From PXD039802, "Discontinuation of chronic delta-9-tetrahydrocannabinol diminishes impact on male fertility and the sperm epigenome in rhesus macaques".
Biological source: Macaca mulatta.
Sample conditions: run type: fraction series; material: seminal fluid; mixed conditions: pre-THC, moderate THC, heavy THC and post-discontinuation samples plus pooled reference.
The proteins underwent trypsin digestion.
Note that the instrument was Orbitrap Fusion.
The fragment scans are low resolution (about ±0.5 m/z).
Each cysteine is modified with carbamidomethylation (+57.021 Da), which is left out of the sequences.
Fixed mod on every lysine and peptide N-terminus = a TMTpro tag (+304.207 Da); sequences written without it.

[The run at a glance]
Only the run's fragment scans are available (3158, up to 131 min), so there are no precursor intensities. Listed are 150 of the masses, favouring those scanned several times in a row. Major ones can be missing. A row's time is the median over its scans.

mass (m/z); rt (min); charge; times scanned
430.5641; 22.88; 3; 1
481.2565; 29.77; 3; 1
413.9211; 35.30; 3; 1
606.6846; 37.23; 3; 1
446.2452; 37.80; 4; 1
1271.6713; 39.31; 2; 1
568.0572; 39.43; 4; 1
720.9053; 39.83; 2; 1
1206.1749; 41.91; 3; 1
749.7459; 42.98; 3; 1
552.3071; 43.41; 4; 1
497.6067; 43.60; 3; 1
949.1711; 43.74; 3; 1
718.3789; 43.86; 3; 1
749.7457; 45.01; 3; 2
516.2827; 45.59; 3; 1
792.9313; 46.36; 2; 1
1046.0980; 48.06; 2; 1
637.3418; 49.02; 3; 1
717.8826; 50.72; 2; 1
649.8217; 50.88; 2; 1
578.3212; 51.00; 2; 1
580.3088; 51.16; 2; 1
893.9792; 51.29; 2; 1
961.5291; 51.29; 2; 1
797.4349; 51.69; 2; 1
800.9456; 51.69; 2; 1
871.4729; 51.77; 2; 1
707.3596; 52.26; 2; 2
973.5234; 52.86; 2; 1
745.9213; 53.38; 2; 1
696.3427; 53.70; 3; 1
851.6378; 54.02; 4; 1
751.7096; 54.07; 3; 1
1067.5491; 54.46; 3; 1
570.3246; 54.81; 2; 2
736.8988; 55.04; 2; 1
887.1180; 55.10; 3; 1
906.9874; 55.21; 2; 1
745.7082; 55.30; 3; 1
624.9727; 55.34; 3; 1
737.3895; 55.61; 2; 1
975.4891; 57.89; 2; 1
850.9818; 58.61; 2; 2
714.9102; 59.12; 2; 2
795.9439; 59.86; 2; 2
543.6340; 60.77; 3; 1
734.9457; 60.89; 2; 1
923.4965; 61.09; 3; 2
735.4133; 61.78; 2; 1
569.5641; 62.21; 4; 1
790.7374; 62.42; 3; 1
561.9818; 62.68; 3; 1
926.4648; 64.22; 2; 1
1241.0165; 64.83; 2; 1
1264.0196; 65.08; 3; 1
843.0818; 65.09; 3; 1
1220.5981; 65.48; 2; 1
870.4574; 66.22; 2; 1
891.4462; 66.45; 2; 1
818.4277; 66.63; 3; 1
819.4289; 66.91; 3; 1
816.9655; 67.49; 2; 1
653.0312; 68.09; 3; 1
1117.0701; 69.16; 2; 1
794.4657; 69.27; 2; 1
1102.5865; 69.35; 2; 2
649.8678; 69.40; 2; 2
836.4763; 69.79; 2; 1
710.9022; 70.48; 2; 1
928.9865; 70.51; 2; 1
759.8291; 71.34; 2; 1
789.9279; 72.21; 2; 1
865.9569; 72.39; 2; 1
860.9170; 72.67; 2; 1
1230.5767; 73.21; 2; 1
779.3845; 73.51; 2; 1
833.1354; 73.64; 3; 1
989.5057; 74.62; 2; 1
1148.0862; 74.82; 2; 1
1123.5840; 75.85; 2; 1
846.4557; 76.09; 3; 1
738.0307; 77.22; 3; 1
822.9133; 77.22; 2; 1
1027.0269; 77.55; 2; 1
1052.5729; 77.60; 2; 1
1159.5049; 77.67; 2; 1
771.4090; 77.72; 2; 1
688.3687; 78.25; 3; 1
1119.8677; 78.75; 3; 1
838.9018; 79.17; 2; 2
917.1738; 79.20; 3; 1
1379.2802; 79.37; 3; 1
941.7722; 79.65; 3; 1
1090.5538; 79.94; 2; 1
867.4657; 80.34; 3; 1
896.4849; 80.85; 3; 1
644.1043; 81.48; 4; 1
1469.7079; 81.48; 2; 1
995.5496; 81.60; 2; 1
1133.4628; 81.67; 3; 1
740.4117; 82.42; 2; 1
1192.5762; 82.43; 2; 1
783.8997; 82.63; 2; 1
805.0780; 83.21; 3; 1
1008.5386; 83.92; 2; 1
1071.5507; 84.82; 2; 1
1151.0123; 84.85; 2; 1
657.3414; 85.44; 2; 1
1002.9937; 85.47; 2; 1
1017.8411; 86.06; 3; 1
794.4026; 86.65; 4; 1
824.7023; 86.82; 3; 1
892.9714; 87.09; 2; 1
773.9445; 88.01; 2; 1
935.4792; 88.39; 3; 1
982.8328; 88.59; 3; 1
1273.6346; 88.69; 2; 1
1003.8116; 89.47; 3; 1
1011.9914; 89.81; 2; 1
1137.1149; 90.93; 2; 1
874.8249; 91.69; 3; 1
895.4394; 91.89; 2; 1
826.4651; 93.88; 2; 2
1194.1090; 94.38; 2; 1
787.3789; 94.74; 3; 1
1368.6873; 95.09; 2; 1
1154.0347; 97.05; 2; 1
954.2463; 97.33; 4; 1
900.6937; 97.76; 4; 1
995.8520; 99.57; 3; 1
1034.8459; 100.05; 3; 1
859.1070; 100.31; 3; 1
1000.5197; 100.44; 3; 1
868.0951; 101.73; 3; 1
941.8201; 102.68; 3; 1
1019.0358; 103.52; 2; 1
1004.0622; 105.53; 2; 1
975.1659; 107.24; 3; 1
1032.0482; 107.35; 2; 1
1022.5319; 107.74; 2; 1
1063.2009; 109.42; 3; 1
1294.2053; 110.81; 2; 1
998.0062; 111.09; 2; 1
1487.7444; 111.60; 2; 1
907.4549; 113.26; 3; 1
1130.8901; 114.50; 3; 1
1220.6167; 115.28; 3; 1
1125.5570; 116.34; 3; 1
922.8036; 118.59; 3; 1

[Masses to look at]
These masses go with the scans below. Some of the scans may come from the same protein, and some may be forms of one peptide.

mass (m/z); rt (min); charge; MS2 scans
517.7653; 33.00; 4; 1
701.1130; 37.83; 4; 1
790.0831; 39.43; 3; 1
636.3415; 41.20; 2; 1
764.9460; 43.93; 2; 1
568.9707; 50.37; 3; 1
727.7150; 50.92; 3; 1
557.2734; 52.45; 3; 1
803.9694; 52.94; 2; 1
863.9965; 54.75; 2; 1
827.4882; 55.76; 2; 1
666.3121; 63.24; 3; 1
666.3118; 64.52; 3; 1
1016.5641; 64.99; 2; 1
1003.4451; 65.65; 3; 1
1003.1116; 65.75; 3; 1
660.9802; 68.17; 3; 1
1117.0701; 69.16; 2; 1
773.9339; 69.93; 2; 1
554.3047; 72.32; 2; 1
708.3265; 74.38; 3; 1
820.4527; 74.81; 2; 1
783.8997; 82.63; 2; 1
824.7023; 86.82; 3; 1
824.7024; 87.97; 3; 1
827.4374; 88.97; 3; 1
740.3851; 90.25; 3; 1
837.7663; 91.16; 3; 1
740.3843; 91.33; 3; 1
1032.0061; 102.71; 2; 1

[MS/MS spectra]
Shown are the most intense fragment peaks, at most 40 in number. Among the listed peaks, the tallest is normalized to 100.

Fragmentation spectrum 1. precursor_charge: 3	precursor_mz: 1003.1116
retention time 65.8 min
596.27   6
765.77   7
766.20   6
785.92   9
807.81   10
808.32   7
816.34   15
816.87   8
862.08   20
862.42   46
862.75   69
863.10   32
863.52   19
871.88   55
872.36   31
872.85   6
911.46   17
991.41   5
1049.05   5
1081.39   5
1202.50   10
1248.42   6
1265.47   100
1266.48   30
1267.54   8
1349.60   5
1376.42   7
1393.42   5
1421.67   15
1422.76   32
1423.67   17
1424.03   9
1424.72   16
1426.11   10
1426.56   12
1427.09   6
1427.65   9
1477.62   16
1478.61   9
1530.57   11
Candidates:
1. QYWEYQFQHQPSQEECEGSSR: 0.90
Protein: Vitronectin (EGK_08321, G7NGJ1)
Peaks accounted for: y(9) at 1081.39, y(11) at 1265.47, y(12) at 1393.42, y(13) at 1530.57, y(13)²⁺ at 765.77, y(17)²⁺ at 1049.05, b(2) at 596.27, b(4) at 911.46, b(6) at 1202.50, b(7) at 1349.60, b(8) at 1477.62, b(9)²⁺ at 807.81, b(10)²⁺ at 871.88, y(11)-NH3 at 1248.42, y(12)-NH3 at 1376.42, b(10)-H2O²⁺ at 863.10, y(11) iso1 at 1266.48, b(8) iso1 at 1478.61

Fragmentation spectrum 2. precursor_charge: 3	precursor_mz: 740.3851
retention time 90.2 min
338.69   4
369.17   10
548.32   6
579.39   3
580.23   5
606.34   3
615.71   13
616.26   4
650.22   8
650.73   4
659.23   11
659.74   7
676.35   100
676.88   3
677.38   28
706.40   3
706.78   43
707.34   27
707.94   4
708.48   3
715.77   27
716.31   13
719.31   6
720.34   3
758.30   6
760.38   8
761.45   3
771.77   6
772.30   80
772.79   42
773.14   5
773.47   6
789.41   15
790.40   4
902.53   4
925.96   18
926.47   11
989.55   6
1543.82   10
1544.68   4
Candidates:
1. DHGDWDEASLLPPLPPR: 0.90
Protein: Protein CREG1 (CREG1, H9EWY6)
Peaks accounted for: y(3) at 369.17, y(5) at 579.39, y(6) at 676.35, y(6)²⁺ at 338.69, y(7) at 789.41, y(8) at 902.53, y(9) at 989.55, b(7)²⁺ at 580.23, b(8)²⁺ at 615.71, b(9)²⁺ at 659.23, b(10)²⁺ at 715.77, b(11) at 1543.82, b(11)²⁺ at 772.30, b(14)²⁺ at 925.96, b(9)-H2O²⁺ at 650.22, b(10)-H2O²⁺ at 706.78, y(7) iso1 at 790.40, b(11) iso1 at 1544.68

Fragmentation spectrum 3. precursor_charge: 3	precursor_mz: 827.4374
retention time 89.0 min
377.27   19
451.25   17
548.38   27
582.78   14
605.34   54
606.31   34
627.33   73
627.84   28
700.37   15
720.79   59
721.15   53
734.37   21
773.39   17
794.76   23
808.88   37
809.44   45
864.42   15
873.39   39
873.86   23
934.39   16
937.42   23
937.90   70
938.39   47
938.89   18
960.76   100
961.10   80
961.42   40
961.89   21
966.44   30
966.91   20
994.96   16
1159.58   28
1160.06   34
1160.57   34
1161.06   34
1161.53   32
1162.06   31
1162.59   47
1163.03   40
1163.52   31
Candidates: not identified

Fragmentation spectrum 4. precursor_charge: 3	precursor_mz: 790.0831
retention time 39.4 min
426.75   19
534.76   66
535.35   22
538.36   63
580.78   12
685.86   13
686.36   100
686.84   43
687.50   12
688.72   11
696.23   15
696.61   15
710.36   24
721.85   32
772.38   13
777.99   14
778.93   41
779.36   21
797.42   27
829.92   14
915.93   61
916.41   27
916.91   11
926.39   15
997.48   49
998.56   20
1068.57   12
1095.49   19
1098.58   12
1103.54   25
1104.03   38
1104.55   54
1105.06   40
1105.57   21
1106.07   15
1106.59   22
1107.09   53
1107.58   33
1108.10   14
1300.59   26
Candidates:
1. KDTDSTDAESGDSK: 0.99
Protein: Cylicin I (EGK_20692, G7NS82)
Peaks accounted for: y(2) at 538.36, y(4) at 710.36, y(5) at 797.42, y(6) at 926.39, y(7) at 997.48, y(10) at 1300.59, b(2)²⁺ at 426.75, b(4) at 1068.57, b(4)²⁺ at 534.76, b(7)²⁺ at 686.36, b(8)²⁺ at 721.85, b(10)²⁺ at 829.92, b(12)²⁺ at 915.93, y(5)-H2O at 779.36, y(8)-NH3 at 1095.49, y(7) iso1 at 998.56

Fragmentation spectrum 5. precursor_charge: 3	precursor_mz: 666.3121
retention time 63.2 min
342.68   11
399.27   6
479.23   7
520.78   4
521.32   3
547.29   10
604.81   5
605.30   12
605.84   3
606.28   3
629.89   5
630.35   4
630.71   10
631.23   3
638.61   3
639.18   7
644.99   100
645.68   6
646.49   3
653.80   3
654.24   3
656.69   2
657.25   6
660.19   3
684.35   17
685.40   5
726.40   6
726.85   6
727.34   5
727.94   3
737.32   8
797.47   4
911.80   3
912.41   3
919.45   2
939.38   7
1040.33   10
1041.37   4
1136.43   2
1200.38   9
Candidates:
1. IEHICTSDNWM[+15.9949]DR: 0.99
Protein: Epididymal protein 3B (EDDM3B, F7G6N7)
Peaks accounted for: y(5) at 737.32, y(8) at 1040.33, y(9) at 1200.38, y(10)²⁺ at 657.25, b(2) at 547.29, b(3) at 684.35, b(3)²⁺ at 342.68, b(4) at 797.47, b(4)²⁺ at 399.27, b(5)²⁺ at 479.23, b(8)²⁺ at 630.71, b(12)²⁺ at 911.80, y(4)-H2O at 605.30, b(3) iso1 at 685.40, y(8) iso1 at 1041.37

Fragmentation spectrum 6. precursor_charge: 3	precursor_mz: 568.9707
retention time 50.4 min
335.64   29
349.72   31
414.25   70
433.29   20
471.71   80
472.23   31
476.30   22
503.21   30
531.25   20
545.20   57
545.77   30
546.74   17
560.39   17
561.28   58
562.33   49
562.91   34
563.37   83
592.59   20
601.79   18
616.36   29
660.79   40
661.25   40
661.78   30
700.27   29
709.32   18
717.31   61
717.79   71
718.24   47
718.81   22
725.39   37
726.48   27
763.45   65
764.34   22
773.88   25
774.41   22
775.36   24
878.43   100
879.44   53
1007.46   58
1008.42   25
Candidates:
1. QQHEDFINTIR: 0.99
Protein: Zinc finger C2HC-type containing 1B (ZC2HC1B, A0A5F7ZI21)
Peaks accounted for: y(4) at 503.21, y(5) at 616.36, y(6) at 763.45, y(7) at 878.43, y(8) at 1007.46, b(1) at 433.29, b(2) at 561.28, b(3)²⁺ at 349.72, b(4)²⁺ at 414.25, b(5)²⁺ at 471.71, b(6)²⁺ at 545.20, b(7)²⁺ at 601.79, b(9)²⁺ at 709.32, b(9)-H2O²⁺ at 700.27, prec-H2O³⁺ at 562.91, y(6) iso1 at 764.34, y(7) iso1 at 879.44, y(8) iso1 at 1008.42

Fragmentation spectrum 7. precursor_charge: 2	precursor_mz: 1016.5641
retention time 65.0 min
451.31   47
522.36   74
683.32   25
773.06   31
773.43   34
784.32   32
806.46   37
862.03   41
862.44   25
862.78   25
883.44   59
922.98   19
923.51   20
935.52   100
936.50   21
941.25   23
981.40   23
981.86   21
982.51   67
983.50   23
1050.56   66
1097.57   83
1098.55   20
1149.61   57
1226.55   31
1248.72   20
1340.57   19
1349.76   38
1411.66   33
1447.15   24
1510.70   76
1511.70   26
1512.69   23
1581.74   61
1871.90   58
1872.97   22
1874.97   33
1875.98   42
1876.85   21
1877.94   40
Candidates:
1. SQYTVVDENAVAK: 0.99
Protein: Alcohol dehydrogenase 1B (class I), beta polypeptide (LOC711061, F6Y3V7)
Peaks accounted for: y(1) at 451.31, y(2) at 522.36, y(5) at 806.46, y(6) at 935.52, y(7) at 1050.56, y(8) at 1149.61, y(9) at 1248.72, y(10) at 1349.76, b(3) at 683.32, b(4) at 784.32, b(5) at 883.44, b(6) at 982.51, b(7) at 1097.57, b(8) at 1226.55, b(9) at 1340.57, b(10) at 1411.66, b(11) at 1510.70, b(12) at 1581.74, y(6) iso1 at 936.50, b(6) iso1 at 983.50, b(7) iso1 at 1098.55, b(11) iso1 at 1511.70

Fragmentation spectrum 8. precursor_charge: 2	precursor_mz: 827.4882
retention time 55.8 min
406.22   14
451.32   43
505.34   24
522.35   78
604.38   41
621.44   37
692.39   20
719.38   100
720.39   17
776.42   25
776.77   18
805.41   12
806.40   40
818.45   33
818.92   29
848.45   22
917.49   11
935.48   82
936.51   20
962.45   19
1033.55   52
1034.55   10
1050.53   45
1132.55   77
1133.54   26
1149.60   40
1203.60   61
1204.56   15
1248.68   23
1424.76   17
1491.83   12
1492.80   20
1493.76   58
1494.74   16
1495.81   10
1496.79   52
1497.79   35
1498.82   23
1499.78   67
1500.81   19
Relative to scan 7, the neutral mass is about 378.15 Da lighter. Recurring here: scan 7's y(1), y(2), y(5), y(6), y(7), y(8) and y(9). Shifted by that mass: that scan's b(4) to 406.22 (b(1) here), b(5) to 505.34 (b(2) here), b(6) to 604.38 (b(3) here), b(7) to 719.38 (b(4) here), b(8) to 848.45 (b(5) here).
Candidates:
1. TVVDENAVAK: 0.99
Protein: Alcohol dehydrogenase 1B (class I), beta polypeptide (LOC711061, F6Y3V7)
Peaks accounted for: y(1) at 451.32, y(2) at 522.35, y(3) at 621.44, y(4) at 692.39, y(5) at 806.40, y(6) at 935.48, y(7) at 1050.53, y(8) at 1149.60, y(9) at 1248.68, b(1) at 406.22, b(2) at 505.34, b(3) at 604.38, b(4) at 719.38, b(5) at 848.45, b(6) at 962.45, b(7) at 1033.55, b(8) at 1132.55, b(9) at 1203.60, y(6)-H2O at 917.49, prec-H2O²⁺ at 818.45, b(4) iso1 at 720.39, y(6) iso1 at 936.51, b(7) iso1 at 1034.55, b(8) iso1 at 1133.54, b(9) iso1 at 1204.56

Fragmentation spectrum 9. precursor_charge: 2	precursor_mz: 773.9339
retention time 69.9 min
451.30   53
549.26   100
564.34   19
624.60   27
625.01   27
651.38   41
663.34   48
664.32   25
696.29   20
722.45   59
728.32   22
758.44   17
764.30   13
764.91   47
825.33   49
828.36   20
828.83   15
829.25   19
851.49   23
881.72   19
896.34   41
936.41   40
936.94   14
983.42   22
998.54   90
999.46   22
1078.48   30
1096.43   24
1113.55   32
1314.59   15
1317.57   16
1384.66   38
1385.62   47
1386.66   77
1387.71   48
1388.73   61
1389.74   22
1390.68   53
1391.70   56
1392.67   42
Candidates:
1. EDFEASLK: 0.99
Protein: Thioredoxin domain-containing protein 2 (TXNDC2, A0A5F8A4P9)
Peaks accounted for: y(1) at 451.30, y(2) at 564.34, y(3) at 651.38, y(4) at 722.45, y(5) at 851.49, y(6) at 998.54, y(7) at 1113.55, b(2) at 549.26, b(3) at 696.29, b(4) at 825.33, b(5) at 896.34, b(6) at 983.42, b(7) at 1096.43, b(7)-H2O at 1078.48, prec-H2O²⁺ at 764.91, y(6) iso1 at 999.46

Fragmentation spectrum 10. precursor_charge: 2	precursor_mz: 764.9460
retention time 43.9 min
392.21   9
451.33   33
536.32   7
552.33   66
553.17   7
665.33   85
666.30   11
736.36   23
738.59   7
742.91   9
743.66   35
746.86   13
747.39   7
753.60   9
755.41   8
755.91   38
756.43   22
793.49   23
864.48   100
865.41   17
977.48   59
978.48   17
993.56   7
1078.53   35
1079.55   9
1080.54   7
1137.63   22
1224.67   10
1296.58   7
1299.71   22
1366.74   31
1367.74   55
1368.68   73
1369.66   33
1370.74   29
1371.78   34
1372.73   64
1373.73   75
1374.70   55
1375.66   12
Candidates:
1. SGSEAQITK: 0.99
Protein: Trans-golgi network protein 2 (TGOLN2, A0A1D5QHS8)
Peaks accounted for: y(1) at 451.33, y(2) at 552.33, y(4) at 793.49, y(5) at 864.48, y(6) at 993.56, y(8) at 1137.63, b(1) at 392.21, b(3) at 536.32, b(4) at 665.33, b(5) at 736.36, b(7) at 977.48, b(8) at 1078.53, prec-H2O²⁺ at 755.91, y(2) iso1 at 553.17, b(4) iso1 at 666.30, y(5) iso1 at 865.41, b(7) iso1 at 978.48, b(8) iso1 at 1079.55

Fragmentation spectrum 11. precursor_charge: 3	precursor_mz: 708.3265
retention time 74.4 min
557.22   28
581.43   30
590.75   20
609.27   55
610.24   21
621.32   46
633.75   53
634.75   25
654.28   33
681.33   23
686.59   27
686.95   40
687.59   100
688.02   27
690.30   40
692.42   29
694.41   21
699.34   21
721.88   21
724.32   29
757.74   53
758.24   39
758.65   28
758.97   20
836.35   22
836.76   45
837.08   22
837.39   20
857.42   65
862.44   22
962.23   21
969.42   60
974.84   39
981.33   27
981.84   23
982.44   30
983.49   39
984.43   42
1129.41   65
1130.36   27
Candidates:
1. YIEFHCNMDGYVDR: 0.99
Protein: Epididymal protein 3B (EDDM3B, F7G6N7)
Peaks accounted for: y(5) at 609.27, y(6) at 724.32, y(8) at 969.42, y(9) at 1129.41, y(10)²⁺ at 633.75, b(2) at 581.43, b(4) at 857.42, b(9)²⁺ at 757.74, b(13)²⁺ at 974.84, b(3)-H2O at 692.42, y(5) iso1 at 610.24, y(9) iso1 at 1130.36

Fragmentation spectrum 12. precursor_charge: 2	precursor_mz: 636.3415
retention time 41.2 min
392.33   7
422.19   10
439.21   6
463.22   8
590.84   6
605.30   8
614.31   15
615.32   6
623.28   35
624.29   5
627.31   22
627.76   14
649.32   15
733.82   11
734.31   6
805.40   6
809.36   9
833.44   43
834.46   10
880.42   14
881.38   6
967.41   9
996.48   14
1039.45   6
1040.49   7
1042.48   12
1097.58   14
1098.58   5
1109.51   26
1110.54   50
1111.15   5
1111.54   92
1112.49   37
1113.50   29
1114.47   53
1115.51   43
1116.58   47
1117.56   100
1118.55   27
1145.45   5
Candidates:
1. SACPIYTR: 0.99
Protein: Beta-defensin 1 (DEFB1, O18794)
Peaks accounted for: y(3) at 439.21, y(5) at 649.32, y(6) at 809.36, y(7) at 880.42, b(1) at 392.33, b(2) at 463.22, b(3) at 623.28, b(5) at 833.44, b(6) at 996.48, b(7) at 1097.58, y(3)-NH3 at 422.19, b(3)-H2O at 605.30, a(5) at 805.40, prec-H2O²⁺ at 627.31, b(3) iso1 at 624.29, b(5) iso1 at 834.46, y(7) iso1 at 881.38, b(7) iso1 at 1098.58

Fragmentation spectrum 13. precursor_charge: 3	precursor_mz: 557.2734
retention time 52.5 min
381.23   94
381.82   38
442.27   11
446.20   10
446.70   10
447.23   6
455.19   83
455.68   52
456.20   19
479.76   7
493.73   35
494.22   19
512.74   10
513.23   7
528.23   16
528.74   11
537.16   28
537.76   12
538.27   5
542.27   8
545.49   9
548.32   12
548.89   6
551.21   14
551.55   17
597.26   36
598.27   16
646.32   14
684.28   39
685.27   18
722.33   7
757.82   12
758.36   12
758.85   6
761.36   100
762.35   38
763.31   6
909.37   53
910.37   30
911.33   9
Candidates:
1. HGFDPQSPLCAH: 0.99
Protein: Protein CREG1 (CREG1, H9EWY6)
Peaks accounted for: y(5) at 597.26, y(6) at 684.28, y(8) at 909.37, y(8)²⁺ at 455.19, y(9)²⁺ at 512.74, b(1) at 442.27, b(3) at 646.32, b(4) at 761.36, b(4)²⁺ at 381.23, b(6)²⁺ at 493.73, b(7)²⁺ at 537.16, b(10)²⁺ at 722.33, b(11)²⁺ at 757.82, y(8)-H2O²⁺ at 446.20, b(7)-H2O²⁺ at 528.23, prec-H2O³⁺ at 551.55, y(5) iso1 at 598.27, y(6) iso1 at 685.27, b(4) iso1 at 762.35, y(8) iso1 at 910.37

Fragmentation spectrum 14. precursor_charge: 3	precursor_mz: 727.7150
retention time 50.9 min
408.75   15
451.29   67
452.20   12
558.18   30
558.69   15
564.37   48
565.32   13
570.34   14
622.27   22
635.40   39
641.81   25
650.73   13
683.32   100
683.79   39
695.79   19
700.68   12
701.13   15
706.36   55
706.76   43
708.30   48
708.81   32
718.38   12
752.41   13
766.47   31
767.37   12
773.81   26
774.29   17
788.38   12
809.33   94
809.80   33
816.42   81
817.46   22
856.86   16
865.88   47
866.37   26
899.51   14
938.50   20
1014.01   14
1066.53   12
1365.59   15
Candidates:
1. AGHM[+15.9949]VPSDQGDMALK: 0.99
Protein: Carboxypeptidase (SCPEP1, H9ZBZ0)
Peaks accounted for: y(1) at 451.29, y(2) at 564.37, y(3) at 635.40, y(4) at 766.47, y(6) at 938.50, y(7) at 1066.53, y(10) at 1365.59, y(10)²⁺ at 683.32, b(3) at 570.34, b(5) at 816.42, b(5)²⁺ at 408.75, b(8)²⁺ at 558.18, b(9)²⁺ at 622.27, b(10)²⁺ at 650.73, b(11)²⁺ at 708.30, b(12)²⁺ at 773.81, b(13)²⁺ at 809.33, b(14)²⁺ at 865.88, b(10)-H2O²⁺ at 641.81, b(14)-H2O²⁺ at 856.86, a(5) at 788.38, y(1) iso1 at 452.20, y(2) iso1 at 565.32, y(4) iso1 at 767.37, b(5) iso1 at 817.46

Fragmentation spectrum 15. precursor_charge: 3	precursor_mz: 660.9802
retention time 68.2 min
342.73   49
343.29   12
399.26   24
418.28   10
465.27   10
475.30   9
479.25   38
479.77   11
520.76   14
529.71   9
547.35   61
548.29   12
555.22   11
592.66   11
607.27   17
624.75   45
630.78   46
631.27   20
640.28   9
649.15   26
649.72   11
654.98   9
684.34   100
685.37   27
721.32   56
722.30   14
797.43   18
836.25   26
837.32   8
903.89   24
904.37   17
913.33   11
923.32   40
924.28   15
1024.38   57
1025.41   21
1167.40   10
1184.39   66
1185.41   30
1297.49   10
Compared with scan 5, this peptide measures about 16.00 Da lighter. The peaks in common include scan 5's b(2), b(3), b(3)²⁺, b(4), b(4)²⁺ and b(8)²⁺. Shifted by that mass, divided by the ion's charge: that scan's b(12)²⁺ to 903.89, y(5) to 721.32, y(8) to 1024.38, y(9) to 1184.39, y(10)²⁺ to 649.15.
Candidates:
1. IEHICTSDNWMDR: 0.99
Protein: Epididymal protein 3B (EDDM3B, F7G6N7)
Peaks accounted for: y(4) at 607.27, y(5) at 721.32, y(6) at 836.25, y(7) at 923.32, y(8) at 1024.38, y(9) at 1184.39, y(9)²⁺ at 592.66, y(10) at 1297.49, y(10)²⁺ at 649.15, b(1) at 418.28, b(2) at 547.35, b(3) at 684.34, b(3)²⁺ at 342.73, b(4) at 797.43, b(4)²⁺ at 399.26, b(6)²⁺ at 529.71, b(8)²⁺ at 630.78, b(12)²⁺ at 903.89, y(9)-NH3 at 1167.40, y(10)-H2O²⁺ at 640.28, b(6)-H2O²⁺ at 520.76, b(5)²⁺ or y(11)³⁺ at 479.25, prec-H2O³⁺ at 654.98, b(2) iso1 at 548.29, b(3) iso1 at 685.37, y(5) iso1 at 722.30, y(6) iso1 at 837.32, y(7) iso1 at 924.28, y(8) iso1 at 1025.41, y(9) iso1 at 1185.41

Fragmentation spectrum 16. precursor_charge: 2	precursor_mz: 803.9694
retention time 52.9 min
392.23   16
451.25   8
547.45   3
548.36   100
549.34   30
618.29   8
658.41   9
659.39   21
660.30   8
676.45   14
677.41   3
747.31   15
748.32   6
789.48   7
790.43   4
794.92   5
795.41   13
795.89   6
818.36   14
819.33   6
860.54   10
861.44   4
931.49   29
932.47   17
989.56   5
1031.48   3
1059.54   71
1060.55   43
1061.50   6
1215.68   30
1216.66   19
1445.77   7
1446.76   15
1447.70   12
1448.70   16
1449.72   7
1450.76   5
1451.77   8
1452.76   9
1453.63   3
Candidates:
1. SPEEAIQPK: 0.99
Protein: Thioredoxin domain-containing protein 2 (TXNDC2, A0A5F8A4P9)
Peaks accounted for: y(1) at 451.25, y(2) at 548.36, y(3) at 676.45, y(4) at 789.48, y(5) at 860.54, y(6) at 989.56, y(8) at 1215.68, b(1) at 392.23, b(3) at 618.29, b(4) at 747.31, b(5) at 818.36, b(6) at 931.49, b(7) at 1059.54, y(3)-H2O at 658.41, y(3)-NH3 at 659.39, a(7) at 1031.48, prec-H2O²⁺ at 794.92, y(2) iso1 at 549.34, y(3)-NH3 iso1 at 660.30, y(3) iso1 at 677.41, b(4) iso1 at 748.32, b(5) iso1 at 819.33, y(5) iso1 at 861.44, b(6) iso1 at 932.47, b(7) iso1 at 1060.55, y(8) iso1 at 1216.66

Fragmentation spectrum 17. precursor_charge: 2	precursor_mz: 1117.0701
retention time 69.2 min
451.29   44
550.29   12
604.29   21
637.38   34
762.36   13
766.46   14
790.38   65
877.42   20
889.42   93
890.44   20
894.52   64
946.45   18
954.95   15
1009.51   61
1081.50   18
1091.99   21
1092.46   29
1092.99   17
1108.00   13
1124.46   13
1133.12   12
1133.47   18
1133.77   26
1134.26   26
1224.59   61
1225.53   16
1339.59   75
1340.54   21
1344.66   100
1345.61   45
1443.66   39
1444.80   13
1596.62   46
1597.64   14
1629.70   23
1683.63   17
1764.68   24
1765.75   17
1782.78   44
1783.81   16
Candidates:
1. GNQWVGYDDQESVK: 0.99
Protein: Chitinase-3-like protein 1 (EGK_01783, A0A8J8YDZ9)
Peaks accounted for: y(1) at 451.29, y(2) at 550.29, y(3) at 637.38, y(4) at 766.46, y(5) at 894.52, y(6) at 1009.51, y(7) at 1124.46, y(9) at 1344.66, y(10) at 1443.66, y(11) at 1629.70, b(3) at 604.29, b(4) at 790.38, b(5) at 889.42, b(6) at 946.45, b(8) at 1224.59, b(9) at 1339.59, b(11) at 1596.62, b(12) at 1683.63, b(13) at 1782.78, y(5)-NH3 at 877.42, b(7)-NH3 at 1092.46, b(13)-H2O at 1764.68, a(4) at 762.36, a(7) at 1081.50, prec-H2O²⁺ at 1108.00, b(5) iso1 at 890.44, b(8) iso1 at 1225.53, b(9) iso1 at 1340.54, y(9) iso1 at 1345.61, y(10) iso1 at 1444.80, b(11) iso1 at 1597.64, b(13) iso1 at 1783.81

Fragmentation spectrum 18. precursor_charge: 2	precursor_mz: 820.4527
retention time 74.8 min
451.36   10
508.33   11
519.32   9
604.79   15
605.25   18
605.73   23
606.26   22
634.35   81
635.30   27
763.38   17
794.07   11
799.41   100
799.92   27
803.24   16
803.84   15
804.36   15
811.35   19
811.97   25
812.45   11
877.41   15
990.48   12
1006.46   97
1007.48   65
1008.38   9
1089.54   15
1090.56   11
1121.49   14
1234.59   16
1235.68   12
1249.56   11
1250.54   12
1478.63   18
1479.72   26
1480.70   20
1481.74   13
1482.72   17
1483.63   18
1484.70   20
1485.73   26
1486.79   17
Candidates:
1. TLDGGELVVNYR: 0.99
Protein: Aldose 1-epimerase (GALM, F7GQT3)
Peaks accounted for: y(6) at 763.38, y(9) at 1006.46, y(10) at 1121.49, y(11) at 1234.59, b(2) at 519.32, b(3) at 634.35, b(6) at 877.41, b(7) at 990.48, b(8) at 1089.54, a(3) at 606.26, prec-H2O²⁺ at 811.35, b(3) iso1 at 635.30, y(9) iso1 at 1007.48, b(8) iso1 at 1090.56, y(11) iso1 at 1235.68

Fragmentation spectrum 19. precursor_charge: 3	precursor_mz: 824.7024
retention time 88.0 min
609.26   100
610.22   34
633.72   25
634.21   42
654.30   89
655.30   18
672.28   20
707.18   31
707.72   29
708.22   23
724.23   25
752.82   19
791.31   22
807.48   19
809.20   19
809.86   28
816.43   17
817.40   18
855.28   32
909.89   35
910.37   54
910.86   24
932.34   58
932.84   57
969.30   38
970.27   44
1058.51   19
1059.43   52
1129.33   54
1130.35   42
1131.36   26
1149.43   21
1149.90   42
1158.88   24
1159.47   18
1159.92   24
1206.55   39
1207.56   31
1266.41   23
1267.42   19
Relative to scan 11, the neutral mass is about 349.13 Da heavier. The peaks in common include that scan's y(5), y(6), y(8), y(9) and y(10)²⁺. Moved by the same mass, divided by the ion's charge: scan 11's b(4) to 1206.55 (b(7) here), b(9)²⁺ to 932.34 (b(12)²⁺ here), b(13)²⁺ to 1149.90 (b(16)²⁺ here).
Candidates:
1. SFN[+0.9840]YIEFHCNMDGYVDR: 0.95
Protein: Epididymal protein 3B (EDDM3B, F7G6N7)
Peaks accounted for: y(5) at 609.26, y(6) at 724.23, y(7) at 855.28, y(8) at 969.30, y(9) at 1129.33, y(10) at 1266.41, y(10)²⁺ at 634.21, y(11)²⁺ at 707.18, y(14)²⁺ at 910.37, b(3) at 654.30, b(4) at 817.40, b(6) at 1059.43, b(7) at 1206.55, b(8)²⁺ at 672.28, b(9)²⁺ at 752.82, b(10)²⁺ at 809.86, b(12)²⁺ at 932.34, b(16)²⁺ at 1149.90, y(5) iso1 at 610.22, b(3) iso1 at 655.30, y(9) iso1 at 1130.35, b(7) iso1 at 1207.56, y(10) iso1 at 1267.42

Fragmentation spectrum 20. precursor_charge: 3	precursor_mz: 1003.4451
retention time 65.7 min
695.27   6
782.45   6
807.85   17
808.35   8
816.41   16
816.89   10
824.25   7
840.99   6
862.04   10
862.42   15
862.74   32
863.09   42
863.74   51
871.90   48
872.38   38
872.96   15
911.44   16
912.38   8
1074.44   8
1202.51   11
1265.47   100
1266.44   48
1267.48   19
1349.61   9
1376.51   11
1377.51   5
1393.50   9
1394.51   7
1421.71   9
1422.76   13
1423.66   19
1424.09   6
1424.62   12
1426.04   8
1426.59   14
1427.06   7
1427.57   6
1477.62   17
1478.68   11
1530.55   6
Candidates:
1. QYWEYQFQHQPSQEECEGSSR via the M+1 peak: 0.95
Protein: Vitronectin (EGK_08321, G7NGJ1)
Peaks accounted for: y(6) at 695.27, y(7) at 824.25, y(11) at 1265.47, y(12) at 1393.50, y(13) at 1530.55, b(3) at 782.45, b(4) at 911.44, b(5) at 1074.44, b(6) at 1202.51, b(7) at 1349.61, b(8) at 1477.62, b(9)²⁺ at 807.85, b(10)²⁺ at 871.90, y(12)-NH3 at 1376.51, b(10)-H2O²⁺ at 863.09, b(4) iso1 at 912.38, y(11) iso1 at 1266.44, y(12)-NH3 iso1 at 1377.51, y(12) iso1 at 1394.51, b(8) iso1 at 1478.68

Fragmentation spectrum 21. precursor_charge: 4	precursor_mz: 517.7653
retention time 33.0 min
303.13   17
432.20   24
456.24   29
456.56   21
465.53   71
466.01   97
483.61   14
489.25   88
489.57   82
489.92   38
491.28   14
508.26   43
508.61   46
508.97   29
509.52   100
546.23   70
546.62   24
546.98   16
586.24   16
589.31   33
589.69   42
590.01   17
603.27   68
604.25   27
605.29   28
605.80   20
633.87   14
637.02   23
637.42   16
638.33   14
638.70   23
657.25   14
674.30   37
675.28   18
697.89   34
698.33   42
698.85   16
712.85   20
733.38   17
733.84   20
Candidates:
1. FGQGAHHAVGQAGNEAGR: 0.99
Protein: Suprabasin (SBSN, A0A5F8AFZ6)
Peaks accounted for: y(3) at 303.13, y(4) at 432.20, y(5) at 546.23, y(6) at 603.27, y(7) at 674.30, b(3) at 637.42, b(9)²⁺ at 605.29, b(10)²⁺ at 633.87, b(11)²⁺ at 698.33, b(12)²⁺ at 733.84, b(12)³⁺ at 489.57, y(6)-NH3 at 586.24, y(7)-NH3 at 657.25, b(2)-H2O at 491.28, y(6) iso1 at 604.25, y(7) iso1 at 675.28

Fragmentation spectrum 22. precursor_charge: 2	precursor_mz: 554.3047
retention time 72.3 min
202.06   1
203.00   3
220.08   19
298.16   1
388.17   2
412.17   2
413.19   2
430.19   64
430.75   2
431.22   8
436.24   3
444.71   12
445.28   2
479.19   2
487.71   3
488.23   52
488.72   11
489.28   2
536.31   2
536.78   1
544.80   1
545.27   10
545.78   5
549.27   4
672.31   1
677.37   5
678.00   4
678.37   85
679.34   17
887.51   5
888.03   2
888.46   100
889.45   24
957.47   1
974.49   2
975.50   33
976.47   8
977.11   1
Candidates:
1. MIEPISN: 0.99
Protein: Epididymal protein 3B (EDDM3B, F7G6N7)
Peaks accounted for: y(2) at 220.08, y(4) at 430.19, b(1) at 436.24, b(2) at 549.27, b(3) at 678.37, b(5) at 888.46, b(6) at 975.50, y(2)-NH3 at 203.00, y(4)-H2O at 412.17, b(6)-H2O at 957.47, prec-H2O²⁺ at 545.27, b(3) iso1 at 679.34, b(5) iso1 at 889.45, b(6) iso1 at 976.47

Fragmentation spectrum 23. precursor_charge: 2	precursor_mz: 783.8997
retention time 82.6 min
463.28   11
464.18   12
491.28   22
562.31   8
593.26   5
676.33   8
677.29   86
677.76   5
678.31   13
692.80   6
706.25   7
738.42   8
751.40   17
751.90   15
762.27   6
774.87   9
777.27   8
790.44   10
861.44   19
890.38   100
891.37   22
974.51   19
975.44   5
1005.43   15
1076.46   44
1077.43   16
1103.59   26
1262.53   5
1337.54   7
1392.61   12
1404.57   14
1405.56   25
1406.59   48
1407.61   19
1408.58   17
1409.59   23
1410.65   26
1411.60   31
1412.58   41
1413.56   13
Candidates:
1. WADIALECER: 0.99
Protein: Alpha-amylase (AMY2B, H9EX43)
Peaks accounted for: y(3) at 464.18, y(4) at 593.26, y(5) at 706.25, y(6) at 777.27, y(7) at 890.38, y(8) at 1005.43, y(9) at 1076.46, b(1) at 491.28, b(2) at 562.31, b(3) at 677.29, b(4) at 790.44, b(5) at 861.44, b(6) at 974.51, b(7) at 1103.59, b(9) at 1392.61, a(1) at 463.28, a(4) at 762.27, prec-H2O²⁺ at 774.87, y(7) iso1 at 891.37, b(6) iso1 at 975.44, y(9) iso1 at 1077.43

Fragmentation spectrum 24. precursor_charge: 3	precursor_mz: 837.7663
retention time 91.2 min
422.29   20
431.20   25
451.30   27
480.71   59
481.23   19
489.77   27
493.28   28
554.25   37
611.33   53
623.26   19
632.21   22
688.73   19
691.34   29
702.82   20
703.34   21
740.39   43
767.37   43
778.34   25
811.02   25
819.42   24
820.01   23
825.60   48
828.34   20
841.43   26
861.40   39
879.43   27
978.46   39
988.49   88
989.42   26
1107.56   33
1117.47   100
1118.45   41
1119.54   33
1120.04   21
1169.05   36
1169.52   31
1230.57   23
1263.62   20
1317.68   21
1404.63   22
Candidates:
1. STPTSTVESSLEFTQ[+0.9840]SHLVR: 0.98
Protein: Carboxypeptidase (SCPEP1, H9ZBZ0)
Peaks accounted for: y(5) at 611.33, y(6) at 740.39, y(7) at 841.43, y(8) at 988.49, y(9) at 1117.47, y(10) at 1230.57, y(11) at 1317.68, y(12) at 1404.63, y(12)²⁺ at 703.34, y(13)²⁺ at 767.37, b(2) at 493.28, b(4) at 691.34, b(5) at 778.34, b(6) at 879.43, b(7) at 978.46, b(7)²⁺ at 489.77, b(8) at 1107.56, b(8)²⁺ at 554.25, b(18)²⁺ at 1120.04, b(19)²⁺ at 1169.05, b(6)-H2O at 861.40, b(10)-H2O at 1263.62, b(10)-H2O²⁺ at 632.21, y(8) iso1 at 989.42, y(9) iso1 at 1118.45

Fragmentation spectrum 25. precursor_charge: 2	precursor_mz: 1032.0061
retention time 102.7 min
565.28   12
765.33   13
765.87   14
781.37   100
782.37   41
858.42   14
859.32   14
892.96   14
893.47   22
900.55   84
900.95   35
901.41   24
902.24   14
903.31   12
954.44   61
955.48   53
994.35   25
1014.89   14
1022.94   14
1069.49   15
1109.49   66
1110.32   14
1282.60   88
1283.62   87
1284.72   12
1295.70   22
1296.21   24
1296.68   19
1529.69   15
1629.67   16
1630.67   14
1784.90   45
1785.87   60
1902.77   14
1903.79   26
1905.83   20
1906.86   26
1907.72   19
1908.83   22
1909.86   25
Candidates:
1. EMTDGGVDFSFEVIGR: 0.90
Protein: Alcohol dehydrogenase 1B (class I), beta polypeptide (LOC711061, F6Y3V7)
Peaks accounted for: y(8) at 954.44, y(9) at 1069.49, y(12) at 1282.60, y(15) at 1629.67, b(2) at 565.28, b(4) at 781.37, b(7) at 994.35, b(8) at 1109.49, prec-H2O²⁺ at 1022.94, b(4) iso1 at 782.37, b(8) iso1 at 1110.32, y(12) iso1 at 1283.62, y(15) iso1 at 1630.67

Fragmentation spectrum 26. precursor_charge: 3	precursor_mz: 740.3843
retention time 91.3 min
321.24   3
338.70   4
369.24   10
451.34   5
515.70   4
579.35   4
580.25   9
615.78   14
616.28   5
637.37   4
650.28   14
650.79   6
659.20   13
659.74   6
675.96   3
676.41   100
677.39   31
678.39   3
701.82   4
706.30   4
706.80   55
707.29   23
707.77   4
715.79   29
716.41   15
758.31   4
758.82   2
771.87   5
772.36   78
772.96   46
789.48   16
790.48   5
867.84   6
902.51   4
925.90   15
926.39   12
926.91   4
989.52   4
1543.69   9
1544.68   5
The same precursor as scan 2. Recurring here: that scan's b(14)²⁺, y(3), y(5), y(6), y(6)²⁺, y(7), y(8) and y(9).
Candidates:
1. DHGDWDEASLLPPLPPR: 0.99
Protein: Protein CREG1 (CREG1, H9EWY6)
Peaks accounted for: y(3) at 369.24, y(5) at 579.35, y(6) at 676.41, y(6)²⁺ at 338.70, y(7) at 789.48, y(8) at 902.51, y(9) at 989.52, b(6)²⁺ at 515.70, b(7)²⁺ at 580.25, b(8)²⁺ at 615.78, b(9)²⁺ at 659.20, b(10)²⁺ at 715.79, b(11) at 1543.69, b(11)²⁺ at 772.36, b(14)²⁺ at 925.90, b(9)-H2O²⁺ at 650.28, b(10)-H2O²⁺ at 706.80, y(6) iso1 at 677.39, y(7) iso1 at 790.48, b(11) iso1 at 1544.68

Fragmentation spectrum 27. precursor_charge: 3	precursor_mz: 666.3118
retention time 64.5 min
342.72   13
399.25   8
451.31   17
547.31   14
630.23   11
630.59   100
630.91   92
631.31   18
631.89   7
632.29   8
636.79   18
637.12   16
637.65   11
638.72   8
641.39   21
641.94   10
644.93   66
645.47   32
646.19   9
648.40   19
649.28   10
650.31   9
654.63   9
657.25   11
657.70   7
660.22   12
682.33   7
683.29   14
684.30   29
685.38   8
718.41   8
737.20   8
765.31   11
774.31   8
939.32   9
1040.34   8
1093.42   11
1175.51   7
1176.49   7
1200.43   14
The same precursor as scan 5. Shared peaks include scan 5's b(3), b(3)²⁺, b(4)²⁺, b(8)²⁺, y(5), y(8), y(9) and y(10)²⁺.
Candidates:
1. IEHICTSDNWM[+15.9949]DR: 0.99
Protein: Epididymal protein 3B (EDDM3B, F7G6N7)
Peaks accounted for: y(5) at 737.20, y(7) at 939.32, y(8) at 1040.34, y(9) at 1200.43, y(10)²⁺ at 657.25, b(2) at 547.31, b(3) at 684.30, b(3)²⁺ at 342.72, b(4)²⁺ at 399.25, b(8)²⁺ at 630.59, y(10)-H2O²⁺ at 648.40, b(3) iso1 at 685.38

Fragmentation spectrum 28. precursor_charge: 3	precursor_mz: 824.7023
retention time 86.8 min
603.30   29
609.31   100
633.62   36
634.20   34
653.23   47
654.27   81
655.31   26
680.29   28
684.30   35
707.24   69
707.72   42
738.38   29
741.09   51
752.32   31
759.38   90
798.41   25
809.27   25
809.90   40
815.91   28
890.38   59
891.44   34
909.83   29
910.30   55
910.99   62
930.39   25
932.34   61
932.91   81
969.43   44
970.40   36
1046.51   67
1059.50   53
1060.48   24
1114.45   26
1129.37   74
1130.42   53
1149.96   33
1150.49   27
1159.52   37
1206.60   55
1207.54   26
Same precursor as scan 19. The peaks in common include scan 19's b(7), b(12)²⁺, b(16)²⁺, y(5), y(8), y(9), y(11)²⁺ and y(14)²⁺.
Candidates:
1. SFN[+0.9840]YIEFHCNMDGYVDR: 0.95
Protein: Epididymal protein 3B (EDDM3B, F7G6N7)
Peaks accounted for: y(5) at 609.31, y(8) at 969.43, y(9) at 1129.37, y(10)²⁺ at 633.62, y(11)²⁺ at 707.24, y(14)²⁺ at 910.30, b(3) at 654.27, b(5) at 930.39, b(6) at 1059.50, b(7) at 1206.60, b(9)²⁺ at 752.32, b(10)²⁺ at 809.27, b(12)²⁺ at 932.34, b(16)²⁺ at 1149.96, b(3) iso1 at 655.31, b(6) iso1 at 1060.48, y(9) iso1 at 1130.42, b(7) iso1 at 1207.54

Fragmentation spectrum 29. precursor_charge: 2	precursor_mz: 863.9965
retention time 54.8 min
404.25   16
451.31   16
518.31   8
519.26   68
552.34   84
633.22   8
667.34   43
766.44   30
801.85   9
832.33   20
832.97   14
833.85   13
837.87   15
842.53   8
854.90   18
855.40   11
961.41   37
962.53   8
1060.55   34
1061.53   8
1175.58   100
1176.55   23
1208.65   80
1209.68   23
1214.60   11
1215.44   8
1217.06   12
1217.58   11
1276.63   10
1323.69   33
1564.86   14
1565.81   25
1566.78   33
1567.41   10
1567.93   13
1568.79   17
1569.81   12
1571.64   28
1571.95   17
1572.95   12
Candidates:
1. VDGGTQVVDTK: 0.99
Protein: Dihydrolipoyl dehydrogenase (DLD, A0A1D5Q7R9)
Peaks accounted for: y(1) at 451.31, y(2) at 552.34, y(3) at 667.34, y(4) at 766.44, y(9) at 1208.65, y(10) at 1323.69, b(1) at 404.25, b(2) at 519.26, b(4) at 633.22, b(7) at 961.41, b(8) at 1060.55, b(9) at 1175.58, b(10) at 1276.63, prec-H2O²⁺ at 854.90, b(7) iso1 at 962.53, b(8) iso1 at 1061.53, b(9) iso1 at 1176.55, y(9) iso1 at 1209.68

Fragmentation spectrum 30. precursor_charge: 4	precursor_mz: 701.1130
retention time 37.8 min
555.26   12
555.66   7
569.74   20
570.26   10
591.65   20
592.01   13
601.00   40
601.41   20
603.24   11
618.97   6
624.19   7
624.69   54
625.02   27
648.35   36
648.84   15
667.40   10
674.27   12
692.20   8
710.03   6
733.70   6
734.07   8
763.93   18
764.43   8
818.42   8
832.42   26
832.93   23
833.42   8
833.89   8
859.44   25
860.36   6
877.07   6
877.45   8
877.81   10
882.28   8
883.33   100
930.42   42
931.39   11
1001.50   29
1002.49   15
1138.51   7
Candidates:
1. EAEKFGQGAHHAAGQAGNEAGR: 0.90
Protein: Suprabasin (SBSN, A0A5F8AFZ6)
Peaks accounted for: y(6) at 603.24, y(7) at 674.27, y(9) at 859.44, y(10) at 930.42, y(11) at 1001.50, y(12) at 1138.51, y(12)²⁺ at 569.74, b(9)²⁺ at 763.93, b(10)²⁺ at 832.42, b(11)³⁺ at 601.00, b(12)³⁺ at 624.69, b(13)³⁺ at 648.35, b(14)³⁺ at 667.40, y(9) iso1 at 860.36, y(10) iso1 at 931.39, y(11) iso1 at 1002.49

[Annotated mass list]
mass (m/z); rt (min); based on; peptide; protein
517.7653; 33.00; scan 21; FGQGAHHAVGQAGNEAGR; SBSN
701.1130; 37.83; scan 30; EAEKFGQGAHHAAGQAGNEAGR; SBSN
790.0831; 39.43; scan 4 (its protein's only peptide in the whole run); KDTDSTDAESGDSK; Cylicin I (G7NS82) (rests on one peptide)
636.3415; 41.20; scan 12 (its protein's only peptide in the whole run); SACPIYTR; DEFB1 (rests on one peptide)
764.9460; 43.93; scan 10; SGSEAQITK; TGOLN2
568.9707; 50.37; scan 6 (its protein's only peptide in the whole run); QQHEDFINTIR; ZC2HC1B (rests on one peptide)
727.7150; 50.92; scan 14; AGHM[+15.9949]VPSDQGDMALK; SCPEP1
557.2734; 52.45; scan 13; HGFDPQSPLCAH; CREG1
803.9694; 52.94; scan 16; SPEEAIQPK; TXNDC2
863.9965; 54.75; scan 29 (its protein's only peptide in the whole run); VDGGTQVVDTK; DLD (rests on one peptide)
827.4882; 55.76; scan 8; TVVDENAVAK; Alcohol dehydrogenase 1B (class I), beta polypeptide (F6Y3V7)
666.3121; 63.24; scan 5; IEHICTSDNWM[+15.9949]DR; EDDM3B
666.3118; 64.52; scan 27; IEHICTSDNWM[+15.9949]DR; EDDM3B
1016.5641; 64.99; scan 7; SQYTVVDENAVAK; Alcohol dehydrogenase 1B (class I), beta polypeptide (F6Y3V7)
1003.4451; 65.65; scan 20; QYWEYQFQHQPSQEECEGSSR via the M+1 peak; Vitronectin (G7NGJ1)
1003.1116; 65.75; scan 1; QYWEYQFQHQPSQEECEGSSR; Vitronectin (G7NGJ1)
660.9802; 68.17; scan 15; IEHICTSDNWMDR; EDDM3B
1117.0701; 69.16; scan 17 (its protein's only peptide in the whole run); GNQWVGYDDQESVK; Chitinase-3-like protein 1 (A0A8J8YDZ9) (rests on one peptide)
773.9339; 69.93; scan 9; EDFEASLK; TXNDC2
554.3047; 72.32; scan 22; MIEPISN; EDDM3B
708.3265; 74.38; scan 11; YIEFHCNMDGYVDR; EDDM3B
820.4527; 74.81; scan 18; TLDGGELVVNYR; GALM
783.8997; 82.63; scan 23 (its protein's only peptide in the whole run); WADIALECER; AMY2B (rests on one peptide)
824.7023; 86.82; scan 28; SFN[+0.9840]YIEFHCNMDGYVDR; EDDM3B
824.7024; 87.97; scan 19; SFN[+0.9840]YIEFHCNMDGYVDR; EDDM3B
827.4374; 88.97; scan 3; not assigned; -
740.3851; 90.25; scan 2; DHGDWDEASLLPPLPPR; CREG1
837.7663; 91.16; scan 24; STPTSTVESSLEFTQ[+0.9840]SHLVR; SCPEP1
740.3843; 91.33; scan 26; DHGDWDEASLLPPLPPR; CREG1
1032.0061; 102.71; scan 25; EMTDGGVDFSFEVIGR; Alcohol dehydrogenase 1B (class I), beta polypeptide (F6Y3V7)

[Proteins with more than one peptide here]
- Scans 2, 13 and 26: 2 peptides of Protein CREG1 (CREG1, H9EWY6). These scans cover residues 36-52 and 138-149 of its 220 residues.
- Scans 5, 11, 15, 19, 22, 27 and 28: 4 peptides of Epididymal protein 3B (EDDM3B, F7G6N7). These scans cover residues 76-88, 119-135 and 141-147 of its 147 residues.
- Scans 7, 8 and 25: 3 peptides of Alcohol dehydrogenase 1B (class I), beta polypeptide (LOC711061, F6Y3V7). These scans cover residues 148-160 and 257-272 of its 375 residues.
- Scans 9 and 16: 2 peptides of Thioredoxin domain-containing protein 2 (TXNDC2, A0A5F8A4P9). These scans cover residues 182-190 and 232-239 of its 328 residues.
- Scans 14 and 24: 2 peptides of Carboxypeptidase (SCPEP1, H9ZBZ0). These scans cover residues 276-295 and 429-443 of its 452 residues.
- Scans 21 and 30: 2 peptides of Suprabasin (SBSN, A0A5F8AFZ6). These scans cover residues 173-212 of its 579 residues.